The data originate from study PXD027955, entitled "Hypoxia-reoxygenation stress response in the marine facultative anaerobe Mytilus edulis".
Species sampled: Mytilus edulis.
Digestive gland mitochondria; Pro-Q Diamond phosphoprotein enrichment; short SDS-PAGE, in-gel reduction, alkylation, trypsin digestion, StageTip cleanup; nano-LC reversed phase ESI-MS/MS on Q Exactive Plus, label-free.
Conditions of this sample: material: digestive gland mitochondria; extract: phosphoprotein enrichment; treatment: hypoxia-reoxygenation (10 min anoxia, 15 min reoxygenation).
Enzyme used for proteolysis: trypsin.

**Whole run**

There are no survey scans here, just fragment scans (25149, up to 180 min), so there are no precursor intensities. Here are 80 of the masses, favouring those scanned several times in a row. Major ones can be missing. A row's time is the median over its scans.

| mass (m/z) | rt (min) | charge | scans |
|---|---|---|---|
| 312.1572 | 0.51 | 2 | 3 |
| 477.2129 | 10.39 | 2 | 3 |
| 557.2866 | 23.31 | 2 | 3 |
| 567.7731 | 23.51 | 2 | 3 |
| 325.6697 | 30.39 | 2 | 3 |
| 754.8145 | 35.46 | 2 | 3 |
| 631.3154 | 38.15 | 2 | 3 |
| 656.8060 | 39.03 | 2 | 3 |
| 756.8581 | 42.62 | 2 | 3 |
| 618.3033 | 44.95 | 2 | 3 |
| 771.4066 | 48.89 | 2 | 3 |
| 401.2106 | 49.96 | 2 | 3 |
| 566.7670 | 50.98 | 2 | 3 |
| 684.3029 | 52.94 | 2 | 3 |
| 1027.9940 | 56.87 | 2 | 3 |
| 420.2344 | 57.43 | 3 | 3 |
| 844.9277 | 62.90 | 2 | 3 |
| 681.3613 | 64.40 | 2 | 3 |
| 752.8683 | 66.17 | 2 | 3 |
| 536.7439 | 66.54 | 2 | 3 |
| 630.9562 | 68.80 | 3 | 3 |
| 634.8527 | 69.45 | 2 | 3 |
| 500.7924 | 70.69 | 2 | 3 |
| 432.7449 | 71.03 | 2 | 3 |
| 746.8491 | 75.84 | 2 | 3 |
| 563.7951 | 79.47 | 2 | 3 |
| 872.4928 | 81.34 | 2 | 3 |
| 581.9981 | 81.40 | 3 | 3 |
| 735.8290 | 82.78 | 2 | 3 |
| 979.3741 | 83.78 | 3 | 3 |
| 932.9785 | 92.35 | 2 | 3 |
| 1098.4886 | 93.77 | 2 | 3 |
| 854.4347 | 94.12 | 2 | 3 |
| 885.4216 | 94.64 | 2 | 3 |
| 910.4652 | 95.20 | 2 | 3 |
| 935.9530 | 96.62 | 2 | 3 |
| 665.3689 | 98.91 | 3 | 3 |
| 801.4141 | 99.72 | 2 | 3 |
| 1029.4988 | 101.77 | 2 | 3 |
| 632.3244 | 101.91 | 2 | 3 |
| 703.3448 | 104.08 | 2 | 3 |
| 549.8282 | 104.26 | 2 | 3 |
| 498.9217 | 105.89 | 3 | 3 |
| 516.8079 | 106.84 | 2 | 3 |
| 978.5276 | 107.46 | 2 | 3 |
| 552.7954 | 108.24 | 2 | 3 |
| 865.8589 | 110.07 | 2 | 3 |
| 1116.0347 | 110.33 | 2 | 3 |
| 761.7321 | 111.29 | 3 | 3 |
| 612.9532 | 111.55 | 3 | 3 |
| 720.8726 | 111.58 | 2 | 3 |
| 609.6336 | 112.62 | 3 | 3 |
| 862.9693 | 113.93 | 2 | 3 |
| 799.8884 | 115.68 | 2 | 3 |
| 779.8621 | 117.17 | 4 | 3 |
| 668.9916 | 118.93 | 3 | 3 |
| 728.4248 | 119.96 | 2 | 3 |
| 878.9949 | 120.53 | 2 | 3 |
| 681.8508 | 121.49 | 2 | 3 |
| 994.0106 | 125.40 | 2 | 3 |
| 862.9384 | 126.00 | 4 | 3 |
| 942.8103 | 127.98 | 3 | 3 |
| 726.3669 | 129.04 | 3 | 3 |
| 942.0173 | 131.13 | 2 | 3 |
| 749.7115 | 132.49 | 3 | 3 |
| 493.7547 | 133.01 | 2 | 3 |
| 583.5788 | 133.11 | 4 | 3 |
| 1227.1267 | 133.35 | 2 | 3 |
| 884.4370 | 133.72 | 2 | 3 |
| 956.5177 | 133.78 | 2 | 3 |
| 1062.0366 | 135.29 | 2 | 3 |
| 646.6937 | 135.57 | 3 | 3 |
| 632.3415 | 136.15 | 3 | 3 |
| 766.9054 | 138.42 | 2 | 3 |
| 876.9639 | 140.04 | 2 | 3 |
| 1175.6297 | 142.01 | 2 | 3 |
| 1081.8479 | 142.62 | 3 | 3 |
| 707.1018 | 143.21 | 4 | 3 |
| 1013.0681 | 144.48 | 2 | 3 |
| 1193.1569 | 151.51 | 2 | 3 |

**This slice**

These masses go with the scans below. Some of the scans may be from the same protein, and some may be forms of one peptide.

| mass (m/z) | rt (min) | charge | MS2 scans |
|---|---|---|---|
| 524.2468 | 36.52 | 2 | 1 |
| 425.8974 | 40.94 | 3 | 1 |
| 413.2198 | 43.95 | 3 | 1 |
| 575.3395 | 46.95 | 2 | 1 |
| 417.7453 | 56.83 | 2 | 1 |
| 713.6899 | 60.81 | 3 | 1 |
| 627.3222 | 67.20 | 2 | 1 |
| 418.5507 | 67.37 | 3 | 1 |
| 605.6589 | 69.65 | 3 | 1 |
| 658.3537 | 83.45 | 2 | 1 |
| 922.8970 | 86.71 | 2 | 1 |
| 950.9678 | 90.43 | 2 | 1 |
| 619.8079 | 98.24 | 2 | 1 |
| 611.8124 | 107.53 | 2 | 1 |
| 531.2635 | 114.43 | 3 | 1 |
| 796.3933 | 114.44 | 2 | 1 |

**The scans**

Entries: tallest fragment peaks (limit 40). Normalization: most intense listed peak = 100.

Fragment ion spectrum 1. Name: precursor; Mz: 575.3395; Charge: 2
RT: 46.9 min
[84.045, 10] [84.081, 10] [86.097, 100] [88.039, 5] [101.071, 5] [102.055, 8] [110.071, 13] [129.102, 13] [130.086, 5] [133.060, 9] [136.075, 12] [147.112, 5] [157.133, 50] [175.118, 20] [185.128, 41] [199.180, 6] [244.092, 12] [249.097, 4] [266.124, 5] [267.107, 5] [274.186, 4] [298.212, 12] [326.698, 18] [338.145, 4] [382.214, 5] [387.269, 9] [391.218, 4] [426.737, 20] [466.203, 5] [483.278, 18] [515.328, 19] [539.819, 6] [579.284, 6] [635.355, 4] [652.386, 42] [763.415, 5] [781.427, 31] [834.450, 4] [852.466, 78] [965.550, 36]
Top hit: ALIAEHQLVR
Estimated confidence: 99%
Peak identities: 86.097 [imm L/I]; 852.466 [y_7]; 157.133 [a_2]; 652.386 [y_5]; 185.128 [b_2]; 965.550 [y_8]; 781.427 [y_6]; 426.737 [y_7++]; 175.118 [y_1]; 515.328 [y_4]; 483.278 [y_8++]; 326.698 [y_5++]; 110.071 [imm H]; 298.212 [b_3]; 84.045 [imm E-H2O]; 387.269 [y_3]; 102.055 [imm E]; 539.819 [y_9++]; 763.415 [b_7]; 466.203 [internal AEHQ]; 101.071 [imm Q]; 267.107 [internal EH]; 266.124 [internal HQ]; 391.218 [y_6++]; 249.097 [internal EH-H2O]; 635.355 [b_6]; 834.450 [y_7-H2O]; 274.186 [y_2]; 338.145 [internal AEH]

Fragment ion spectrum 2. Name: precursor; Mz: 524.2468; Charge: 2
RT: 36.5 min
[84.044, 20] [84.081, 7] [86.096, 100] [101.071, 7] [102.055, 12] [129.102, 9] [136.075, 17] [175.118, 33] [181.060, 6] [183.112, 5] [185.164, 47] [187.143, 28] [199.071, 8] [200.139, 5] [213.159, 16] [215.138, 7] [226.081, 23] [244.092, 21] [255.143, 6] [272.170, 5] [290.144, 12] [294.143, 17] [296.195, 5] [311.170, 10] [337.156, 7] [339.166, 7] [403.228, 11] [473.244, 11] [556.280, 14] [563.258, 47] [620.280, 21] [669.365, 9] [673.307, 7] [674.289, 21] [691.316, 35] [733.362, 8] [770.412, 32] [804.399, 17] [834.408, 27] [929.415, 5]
Top hit: ENIQC[+57.0215]IDR
Estimated confidence: 99%
Peak identities: 86.096 [imm L/I]; 563.258 [y_4]; 691.316 [y_5]; 175.118 [y_1]; 226.081 [b_2-H2O]; 674.289 [y_5-NH3]; 244.092 [b_2]; 84.044 [imm E-H2O]; 804.399 [y_6]; 290.144 [y_2]; 102.055 [a_1]; 403.228 [y_3]; 339.166 [b_3-H2O]; 337.156 [y_5-H2O++]; 673.307 [y_5-H2O]; 101.071 [imm Q]

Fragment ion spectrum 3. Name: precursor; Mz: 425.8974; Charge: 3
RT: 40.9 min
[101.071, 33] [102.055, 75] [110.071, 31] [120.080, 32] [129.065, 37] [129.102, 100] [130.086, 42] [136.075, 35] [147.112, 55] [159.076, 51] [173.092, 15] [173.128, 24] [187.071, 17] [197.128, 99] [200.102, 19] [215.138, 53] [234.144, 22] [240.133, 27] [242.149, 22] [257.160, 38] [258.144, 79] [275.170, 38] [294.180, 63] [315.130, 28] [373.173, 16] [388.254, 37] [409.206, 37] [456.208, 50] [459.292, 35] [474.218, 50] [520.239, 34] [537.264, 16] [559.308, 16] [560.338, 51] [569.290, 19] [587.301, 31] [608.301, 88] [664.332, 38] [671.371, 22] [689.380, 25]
Top hit: KEDTLETAIQK
Estimated confidence: 99%
Peak identities: 129.102 [y_1-H2O]; 258.144 [b_2]; 102.055 [imm E]; 147.112 [y_1]; 560.338 [y_5]; 456.208 [b_4-H2O]; 474.218 [b_4]; 130.086 [y_1-NH3]; 257.160 [y_2-H2O]; 275.170 [y_2]; 388.254 [y_3]; 459.292 [y_4]; 101.071 [imm Q]; 587.301 [b_5]; 240.133 [b_2-H2O]; 689.380 [y_6]; 671.371 [y_6-H2O]; 569.290 [b_5-H2O]; 559.308 [a_5]; 373.173 [b_3]

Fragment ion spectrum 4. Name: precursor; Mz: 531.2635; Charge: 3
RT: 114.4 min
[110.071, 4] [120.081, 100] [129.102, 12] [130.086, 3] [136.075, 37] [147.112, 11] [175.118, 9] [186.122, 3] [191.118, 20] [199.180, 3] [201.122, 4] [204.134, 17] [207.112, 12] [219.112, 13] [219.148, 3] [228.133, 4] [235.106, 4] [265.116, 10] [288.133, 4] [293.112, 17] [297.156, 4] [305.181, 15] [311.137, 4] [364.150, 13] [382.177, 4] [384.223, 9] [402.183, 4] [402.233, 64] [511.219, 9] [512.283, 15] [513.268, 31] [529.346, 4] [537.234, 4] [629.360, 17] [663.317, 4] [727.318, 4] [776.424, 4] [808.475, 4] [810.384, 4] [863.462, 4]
Top hit: AFYEAFSFVQPTGK
Estimated confidence: 99%
Peak identities: 120.081 [imm F]; 402.233 [y_4]; 136.075 [imm Y]; 513.268 [y_5-NH3]; 191.118 [a_2]; 293.112 [internal YE]; 629.360 [y_6]; 204.134 [y_2]; 305.181 [y_3]; 512.283 [y_5-H2O]; 364.150 [internal YEA]; 219.112 [b_2]; 129.102 [y_1-H2O]; 207.112 [internal FS-CO]; 147.112 [y_1]; 265.116 [internal YE-CO]; 511.219 [b_4]; 384.223 [y_4-H2O]; 235.106 [internal FS]; 863.462 [y_8]; 228.133 [internal VQ]; 776.424 [y_7]; 311.137 [internal FY]; 382.177 [b_3]; 130.086 [y_1-NH3]; 186.122 [y_2-H2O]

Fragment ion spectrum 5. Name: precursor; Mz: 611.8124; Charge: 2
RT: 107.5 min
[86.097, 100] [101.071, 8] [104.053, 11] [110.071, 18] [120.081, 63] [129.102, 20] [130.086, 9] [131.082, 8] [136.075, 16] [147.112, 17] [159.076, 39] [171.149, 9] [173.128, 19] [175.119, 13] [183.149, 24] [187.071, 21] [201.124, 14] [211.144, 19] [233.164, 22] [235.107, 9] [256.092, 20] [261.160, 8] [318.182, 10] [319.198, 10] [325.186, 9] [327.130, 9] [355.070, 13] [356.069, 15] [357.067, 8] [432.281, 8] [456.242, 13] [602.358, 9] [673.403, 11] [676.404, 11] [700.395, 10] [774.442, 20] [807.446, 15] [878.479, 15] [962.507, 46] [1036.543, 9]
Top hit: DASAAMMLLTAK
Estimated confidence: 99%
Peak identities: 86.097 [imm L/I]; 159.076 [a_2]; 187.071 [b_2]; 256.092 [b_3-H2O]; 129.102 [y_1-H2O]; 147.112 [y_1]; 807.446 [y_7]; 878.479 [y_8]; 201.124 [y_2-NH3]; 104.053 [imm M]; 676.404 [y_6]; 319.198 [y_3]; 1036.543 [y_10]; 130.086 [y_1-NH3]; 327.130 [b_4-H2O]; 432.281 [y_4]

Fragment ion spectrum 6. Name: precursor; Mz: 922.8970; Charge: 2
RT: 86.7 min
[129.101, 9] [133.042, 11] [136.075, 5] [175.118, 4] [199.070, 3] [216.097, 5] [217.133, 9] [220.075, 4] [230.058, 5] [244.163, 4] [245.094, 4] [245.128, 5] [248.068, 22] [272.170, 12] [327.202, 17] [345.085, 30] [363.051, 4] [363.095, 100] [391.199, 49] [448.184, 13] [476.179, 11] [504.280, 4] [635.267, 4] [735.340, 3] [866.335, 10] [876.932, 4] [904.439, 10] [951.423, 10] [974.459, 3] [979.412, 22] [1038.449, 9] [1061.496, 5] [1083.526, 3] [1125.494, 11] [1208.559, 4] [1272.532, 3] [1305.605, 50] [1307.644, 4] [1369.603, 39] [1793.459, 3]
Top hit: C[+57.0215]SDLPFSSTDC[+57.0215]ALPM[+15.9949]K
Estimated confidence: 99%
Peak identities: 363.095 [b_3]; 1305.605 [y_12-CH4SO]; 391.199 [y_3]; 1369.603 [y_12]; 345.085 [b_3-H2O]; 248.068 [b_2]; 327.202 [y_3-CH4SO]; 448.184 [a_4]; 133.042 [a_1]; 476.179 [b_4]; 1125.494 [y_10]; 951.423 [y_8]; 1038.449 [y_9]; 217.133 [internal PF-CO]; 129.101 [y_1-H2O]; 230.058 [b_2-H2O]; 245.128 [internal PF]; 504.280 [y_4]; 635.267 [internal PFSSTD]; 220.075 [a_2]; 1208.559 [y_11-CH4SO]; 245.094 [internal PM[+15.9949]]; 974.459 [y_9-CH4SO]; 735.340 [y_6]

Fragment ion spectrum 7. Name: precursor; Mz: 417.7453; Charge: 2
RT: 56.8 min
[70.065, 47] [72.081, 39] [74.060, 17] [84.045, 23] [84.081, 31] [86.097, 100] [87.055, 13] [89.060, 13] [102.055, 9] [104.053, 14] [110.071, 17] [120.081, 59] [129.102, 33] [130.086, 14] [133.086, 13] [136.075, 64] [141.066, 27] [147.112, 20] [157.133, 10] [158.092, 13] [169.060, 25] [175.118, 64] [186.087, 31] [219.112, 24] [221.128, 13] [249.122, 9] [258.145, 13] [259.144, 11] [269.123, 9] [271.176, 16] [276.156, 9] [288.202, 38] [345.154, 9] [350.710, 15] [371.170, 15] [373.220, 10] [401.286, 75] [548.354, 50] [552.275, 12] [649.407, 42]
Top hit: ANTFIIR
Estimated confidence: 99%
Peak identities: 86.097 [imm L/I]; 401.286 [y_3]; 175.118 [y_1]; 120.081 [imm F]; 548.354 [y_4]; 649.407 [y_5]; 288.202 [y_2]; 186.087 [b_2]; 169.060 [b_2-NH3]; 74.060 [imm T]; 271.176 [y_2-NH3]; 158.092 [a_2]; 87.055 [imm N]; 221.128 [internal TF-CO]; 373.220 [y_6-H2O++]; 249.122 [internal TF]; 269.123 [b_3-H2O]

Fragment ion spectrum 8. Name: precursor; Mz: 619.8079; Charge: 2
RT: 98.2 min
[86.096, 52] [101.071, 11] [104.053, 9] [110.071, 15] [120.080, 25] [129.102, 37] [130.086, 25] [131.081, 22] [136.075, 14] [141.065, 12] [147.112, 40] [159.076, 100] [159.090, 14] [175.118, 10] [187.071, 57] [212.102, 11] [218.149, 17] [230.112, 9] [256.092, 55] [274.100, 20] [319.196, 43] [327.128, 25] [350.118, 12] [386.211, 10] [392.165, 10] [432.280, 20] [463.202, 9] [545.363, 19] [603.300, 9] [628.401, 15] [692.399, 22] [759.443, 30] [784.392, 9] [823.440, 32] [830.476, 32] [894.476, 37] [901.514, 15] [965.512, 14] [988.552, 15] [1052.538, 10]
Against scan 5, this peptide measures about 15.99 Da heavier. Shared peaks include scan 5's b_2, y_1, y_3 and y_4. Shifted by that mass: that scan's y_6 to 692.399, y_7 to 823.440, y_8 to 894.476, y_10 to 1052.538.
Top hit: DASAAMM[+15.9949]LLTAK
Estimated confidence: 95%
Peak identities: 159.076 [a_2]; 187.071 [b_2]; 256.092 [b_3-H2O]; 86.096 [imm L/I]; 319.196 [y_3]; 147.112 [y_1]; 129.102 [y_1-H2O]; 894.476 [y_8]; 823.440 [y_7]; 830.476 [y_8-CH4SO]; 759.443 [y_7-CH4SO]; 327.128 [b_4-H2O]; 130.086 [y_1-NH3]; 692.399 [y_6]; 432.280 [y_4]; 274.100 [b_3]; 545.363 [y_5]; 218.149 [y_2]; 901.514 [y_9-CH4SO]; 988.552 [y_10-CH4SO]; 628.401 [y_6-CH4SO]; 965.512 [y_9]; 350.118 [internal AMM[+15.9949]]; 212.102 [internal ASA-H2O]; 1052.538 [y_10]; 392.165 [internal MM[+15.9949]L]; 230.112 [internal ASA]; 104.053 [imm M]; 463.202 [internal AMM[+15.9949]L]

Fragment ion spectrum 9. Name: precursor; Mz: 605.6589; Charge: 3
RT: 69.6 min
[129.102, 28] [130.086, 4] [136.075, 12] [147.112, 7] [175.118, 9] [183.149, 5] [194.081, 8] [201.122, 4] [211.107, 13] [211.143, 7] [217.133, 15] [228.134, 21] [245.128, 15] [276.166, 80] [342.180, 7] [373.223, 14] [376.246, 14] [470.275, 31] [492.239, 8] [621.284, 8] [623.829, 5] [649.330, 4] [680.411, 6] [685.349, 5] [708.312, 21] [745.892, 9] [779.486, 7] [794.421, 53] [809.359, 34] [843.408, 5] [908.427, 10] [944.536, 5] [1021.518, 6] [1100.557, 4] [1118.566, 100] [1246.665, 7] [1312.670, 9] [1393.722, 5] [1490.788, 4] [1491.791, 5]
Top hit: VQPPFKPLVTSETDTR
Estimated confidence: 99%
Peak identities: 1118.566 [y_10]; 276.166 [y_2]; 794.421 [y_14++]; 809.359 [y_7]; 470.275 [internal PPFK]; 708.312 [y_6]; 228.134 [b_2]; 217.133 [internal PF-CO]; 245.128 [internal PF]; 373.223 [internal PFK]; 211.107 [b_2-NH3]; 908.427 [y_8]; 745.892 [y_13++]; 175.118 [y_1]; 492.239 [y_4]; 621.284 [y_5]; 342.180 [internal PPF]; 1246.665 [y_11]; 211.143 [internal PL]; 1021.518 [y_9]; 680.411 [internal PPFKPL]; 183.149 [internal PL-CO]; 1393.722 [y_12]; 623.829 [y_11++]; 1491.791 [y_13 isotope]; 1100.557 [y_10-H2O]; 201.122 [internal VT]; 1490.788 [y_13]

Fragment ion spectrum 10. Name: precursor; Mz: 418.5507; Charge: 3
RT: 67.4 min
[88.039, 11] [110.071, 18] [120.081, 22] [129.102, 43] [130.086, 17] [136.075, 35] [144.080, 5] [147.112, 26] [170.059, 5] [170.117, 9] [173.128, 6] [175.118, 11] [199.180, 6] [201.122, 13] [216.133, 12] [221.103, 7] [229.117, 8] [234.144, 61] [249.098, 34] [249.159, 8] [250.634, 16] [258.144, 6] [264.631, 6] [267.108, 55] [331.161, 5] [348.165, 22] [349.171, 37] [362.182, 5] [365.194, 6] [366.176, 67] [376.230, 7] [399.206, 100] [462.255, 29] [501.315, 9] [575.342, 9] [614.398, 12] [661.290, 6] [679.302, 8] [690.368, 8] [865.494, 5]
Top hit: EHVPTDLLDSK
Estimated confidence: 99%
Peak identities: 366.176 [b_3]; 234.144 [y_2]; 267.108 [b_2]; 129.102 [y_1-H2O]; 349.171 [y_3]; 249.098 [b_2-H2O]; 462.255 [y_4]; 147.112 [y_1]; 348.165 [b_3-H2O]; 110.071 [imm H]; 130.086 [y_1-NH3]; 201.122 [internal DL-CO]; 216.133 [y_2-H2O]; 88.039 [imm D]; 575.342 [y_5]; 229.117 [internal DL]; 690.368 [y_6]; 679.302 [b_6]; 661.290 [b_6-H2O]; 331.161 [y_3-H2O]

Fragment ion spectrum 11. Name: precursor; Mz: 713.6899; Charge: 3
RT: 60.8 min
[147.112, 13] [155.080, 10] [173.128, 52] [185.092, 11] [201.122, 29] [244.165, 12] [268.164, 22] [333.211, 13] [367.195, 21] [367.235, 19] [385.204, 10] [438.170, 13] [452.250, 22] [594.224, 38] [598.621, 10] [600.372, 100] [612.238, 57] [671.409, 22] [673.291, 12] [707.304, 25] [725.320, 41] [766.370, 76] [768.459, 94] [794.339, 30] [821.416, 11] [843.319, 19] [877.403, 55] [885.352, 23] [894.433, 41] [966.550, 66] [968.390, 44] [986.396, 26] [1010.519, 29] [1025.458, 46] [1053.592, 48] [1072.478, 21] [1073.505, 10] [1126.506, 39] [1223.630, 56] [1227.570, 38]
Top hit: HGQDSTVC[+57.0215]TVSPTPAPGIVSK selected as M+1
Estimated confidence: 99%
Peak identities: 600.372 [y_6]; 768.459 [y_8]; 966.550 [y_10]; 173.128 [internal TV-CO]; 1053.592 [y_11]; 968.390 [b_9-H2O]; 894.433 [b_18-H2O++]; 725.320 [b_7]; 201.122 [internal TV]; 986.396 [b_9]; 707.304 [b_7-H2O]; 885.352 [b_8]; 671.409 [y_7]; 268.164 [internal PGI]; 367.195 [internal PTPA]; 367.235 [internal PGIV]; 147.112 [y_1]; 438.170 [b_4]; 333.211 [y_3]; 185.092 [internal SP]; 385.204 [internal TVSP]; 155.080 [internal PG]

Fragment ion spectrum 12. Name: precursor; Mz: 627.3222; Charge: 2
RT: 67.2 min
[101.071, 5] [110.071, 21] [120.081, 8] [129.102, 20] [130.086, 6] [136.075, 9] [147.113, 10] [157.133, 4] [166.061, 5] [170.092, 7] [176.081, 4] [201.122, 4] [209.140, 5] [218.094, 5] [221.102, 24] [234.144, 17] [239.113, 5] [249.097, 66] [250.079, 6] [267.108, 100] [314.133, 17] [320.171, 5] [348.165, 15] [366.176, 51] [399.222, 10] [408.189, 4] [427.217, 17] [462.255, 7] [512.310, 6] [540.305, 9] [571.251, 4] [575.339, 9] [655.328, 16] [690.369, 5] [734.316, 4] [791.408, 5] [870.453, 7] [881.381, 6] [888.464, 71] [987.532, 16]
Same neutral mass as scan 10, in a different charge state and at about the same time. Shared peaks include that scan's b_2, b_3, y_1, y_2, y_4, y_5 and y_6.
Top hit: EHVPTDLLDSK
Estimated confidence: 99%
Peak identities: 267.108 [b_2]; 888.464 [y_8]; 249.097 [b_2-H2O]; 366.176 [b_3]; 110.071 [imm H]; 129.102 [y_1-H2O]; 427.217 [internal PTDL]; 314.133 [internal PTD]; 234.144 [y_2]; 655.328 [internal PTDLLD]; 987.532 [y_9]; 348.165 [b_3-H2O]; 147.113 [y_1]; 540.305 [internal PTDLL]; 575.339 [y_5]; 462.255 [y_4]; 870.453 [y_8-H2O]; 130.086 [y_1-NH3]; 239.113 [a_2]; 690.369 [y_6]; 791.408 [y_7]

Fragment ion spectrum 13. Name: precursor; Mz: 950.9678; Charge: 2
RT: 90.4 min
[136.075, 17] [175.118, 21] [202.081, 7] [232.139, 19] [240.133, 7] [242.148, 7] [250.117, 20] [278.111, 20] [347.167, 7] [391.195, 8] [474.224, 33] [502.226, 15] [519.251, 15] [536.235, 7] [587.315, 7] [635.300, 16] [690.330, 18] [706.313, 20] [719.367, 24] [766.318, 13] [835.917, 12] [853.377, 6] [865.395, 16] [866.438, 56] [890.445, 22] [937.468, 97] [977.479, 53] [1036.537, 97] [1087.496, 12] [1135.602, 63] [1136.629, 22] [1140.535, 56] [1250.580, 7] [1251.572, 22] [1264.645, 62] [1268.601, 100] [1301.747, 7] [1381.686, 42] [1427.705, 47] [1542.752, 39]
Top hit: TEKDYEVVAFSNELTR
Estimated confidence: 99%
Peak identities: 1036.537 [y_9]; 937.468 [y_8]; 1135.602 [y_10]; 1264.645 [y_11]; 866.438 [y_7]; 1427.705 [y_12]; 1542.752 [y_13]; 474.224 [b_4]; 719.367 [y_6]; 1251.572 [b_11-H2O]; 175.118 [y_1]; 136.075 [imm Y]; 635.300 [b_11++]; 865.395 [b_7]; 766.318 [b_6]; 835.917 [y_14++]; 202.081 [internal SN]; 536.235 [internal EKDY]

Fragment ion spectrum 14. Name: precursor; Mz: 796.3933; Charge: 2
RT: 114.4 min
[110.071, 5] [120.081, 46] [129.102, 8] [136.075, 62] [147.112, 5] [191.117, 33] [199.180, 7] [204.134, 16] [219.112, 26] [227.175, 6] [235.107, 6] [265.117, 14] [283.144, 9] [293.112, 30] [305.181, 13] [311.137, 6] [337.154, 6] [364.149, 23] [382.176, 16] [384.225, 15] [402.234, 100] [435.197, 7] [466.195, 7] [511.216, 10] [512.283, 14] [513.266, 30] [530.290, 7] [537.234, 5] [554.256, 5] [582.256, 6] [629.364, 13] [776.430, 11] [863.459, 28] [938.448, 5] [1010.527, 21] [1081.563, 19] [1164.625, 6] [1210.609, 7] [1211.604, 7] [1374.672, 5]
Same neutral mass as scan 4, in a different charge state and at about the same time. The peaks in common include that scan's b_4, y_1, y_2, y_3, y_4, y_6, y_7 and y_8.
Top hit: AFYEAFSFVQPTGK
Estimated confidence: 99%
Peak identities: 402.234 [y_4]; 136.075 [imm Y]; 120.081 [imm F]; 191.117 [a_2]; 513.266 [y_5-NH3]; 293.112 [internal YE]; 863.459 [y_8]; 219.112 [b_2]; 364.149 [internal YEA]; 1010.527 [y_9]; 1081.563 [y_10]; 204.134 [y_2]; 382.176 [b_3]; 384.225 [y_4-H2O]; 265.117 [internal YE-CO]; 512.283 [y_5-H2O]; 305.181 [y_3]; 629.364 [y_6]; 776.430 [y_7]; 511.216 [b_4]; 283.144 [internal FY-CO]; 129.102 [y_1-H2O]; 530.290 [y_5]; 1211.604 [y_11 isotope]; 1210.609 [y_11]; 582.256 [b_5]; 311.137 [internal FY]; 235.107 [internal FS]; 147.112 [y_1]; 554.256 [a_5]

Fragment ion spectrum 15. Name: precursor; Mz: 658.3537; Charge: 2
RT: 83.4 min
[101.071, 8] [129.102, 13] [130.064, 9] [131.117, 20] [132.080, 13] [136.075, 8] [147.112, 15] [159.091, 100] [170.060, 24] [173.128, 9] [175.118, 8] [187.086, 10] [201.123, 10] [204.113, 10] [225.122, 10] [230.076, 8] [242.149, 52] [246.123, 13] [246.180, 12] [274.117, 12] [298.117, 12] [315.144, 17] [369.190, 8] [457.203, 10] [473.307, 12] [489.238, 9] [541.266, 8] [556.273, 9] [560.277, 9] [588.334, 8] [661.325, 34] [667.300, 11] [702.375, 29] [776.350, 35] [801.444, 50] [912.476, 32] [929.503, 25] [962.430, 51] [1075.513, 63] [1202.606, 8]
Top hit: LSWQVNDNIVK
Estimated confidence: 99%
Peak identities: 159.091 [imm W]; 801.444 [y_7]; 912.476 [y_8-NH3]; 702.375 [y_6]; 929.503 [y_8]; 147.112 [y_1]; 129.102 [y_1-H2O]; 246.180 [y_2]; 473.307 [y_4]; 201.123 [b_2]; 457.203 [internal QVND]; 173.128 [a_2]; 1202.606 [y_10]; 588.334 [y_5]; 369.190 [b_3-H2O]; 101.071 [imm Q]
Probably co-isolated: LQLWDTAGQER [z=2] - 175.118 [y_1]; 242.149 [b_2]; 489.238 [y_4]; 560.277 [y_5]; 661.325 [y_6]; 776.350 [y_7]; 962.430 [y_8]; 1075.513 [y_9]

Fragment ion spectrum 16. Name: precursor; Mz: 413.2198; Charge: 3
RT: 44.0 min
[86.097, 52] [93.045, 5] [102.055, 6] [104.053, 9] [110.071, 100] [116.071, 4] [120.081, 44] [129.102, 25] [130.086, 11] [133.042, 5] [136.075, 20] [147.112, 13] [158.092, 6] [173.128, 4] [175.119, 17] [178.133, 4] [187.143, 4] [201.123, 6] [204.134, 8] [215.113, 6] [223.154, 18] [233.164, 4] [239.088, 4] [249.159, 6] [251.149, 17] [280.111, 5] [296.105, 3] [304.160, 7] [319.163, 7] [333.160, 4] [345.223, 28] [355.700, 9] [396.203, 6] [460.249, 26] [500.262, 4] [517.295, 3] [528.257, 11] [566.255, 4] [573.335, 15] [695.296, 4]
Top hit: HLYNHLDIGR
Estimated confidence: 99%
Peak identities: 110.071 [imm H]; 86.097 [imm L/I]; 345.223 [y_3]; 460.249 [y_4]; 136.075 [imm Y]; 223.154 [a_2]; 251.149 [b_2]; 175.119 [y_1]; 573.335 [y_5]; 528.257 [b_4]; 355.700 [y_6++]; 396.203 [b_3-H2O]; 215.113 [y_2-NH3]; 158.092 [y_1-NH3]; 333.160 [b_5++]; 500.262 [a_4]

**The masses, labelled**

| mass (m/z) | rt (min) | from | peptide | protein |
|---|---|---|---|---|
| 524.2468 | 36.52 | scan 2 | ENIQC[+57.0215]IDR | TROVE2 (A0A8S3SBJ0) |
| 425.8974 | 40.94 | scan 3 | KEDTLETAIQK | TROVE2 (A0A8S3SBJ0) |
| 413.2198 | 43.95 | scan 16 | HLYNHLDIGR | RMND1 (A0A8S3UWY1) |
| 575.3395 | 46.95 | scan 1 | ALIAEHQLVR | TROVE2 (A0A8S3SBJ0) |
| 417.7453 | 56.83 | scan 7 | ANTFIIR | non-specific serine/threonine protein kinase (A0A8S3S4F5) |
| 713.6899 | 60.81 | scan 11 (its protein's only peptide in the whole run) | HGQDSTVC[+57.0215]TVSPTPAPGIVSK selected as M+1 | Uncharacterized protein (A0A8S3UH89) (rests on one peptide) |
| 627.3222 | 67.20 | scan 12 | EHVPTDLLDSK | TROVE2 (A0A8S3SBJ0) |
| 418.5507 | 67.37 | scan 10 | EHVPTDLLDSK | TROVE2 (A0A8S3SBJ0) |
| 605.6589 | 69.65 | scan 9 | VQPPFKPLVTSETDTR | non-specific serine/threonine protein kinase (A0A8S3S4F5) |
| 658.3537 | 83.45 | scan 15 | LSWQVNDNIVK | TROVE2 (A0A8S3SBJ0) |
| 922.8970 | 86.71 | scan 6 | C[+57.0215]SDLPFSSTDC[+57.0215]ALPM[+15.9949]K | TROVE2 (A0A8S3SBJ0) |
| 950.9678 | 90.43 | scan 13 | TEKDYEVVAFSNELTR | TROVE2 (A0A8S3SBJ0) |
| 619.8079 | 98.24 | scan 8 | DASAAMM[+15.9949]LLTAK | TROVE2 (A0A8S3SBJ0) |
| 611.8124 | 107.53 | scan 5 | DASAAMMLLTAK | TROVE2 (A0A8S3SBJ0) |
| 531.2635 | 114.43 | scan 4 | AFYEAFSFVQPTGK | TROVE2 (A0A8S3SBJ0) |
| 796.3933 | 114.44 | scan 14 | AFYEAFSFVQPTGK | TROVE2 (A0A8S3SBJ0) |

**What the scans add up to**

- Scans 1, 2, 3, 4, 5, 6, 8, 10, 12, 13, 14 and 15: 9 peptides of TROVE2 (MEDL_31790, A0A8S3SBJ0). These scans cover residues 74-81, 264-284, 359-369, 374-387, 413-440 and 445-471 of its 640 residues.
- Scans 7 and 9: 2 peptides of non-specific serine/threonine protein kinase (MEDL_25752, A0A8S3S4F5). These scans cover residues 56-62 and 391-406 of its 472 residues.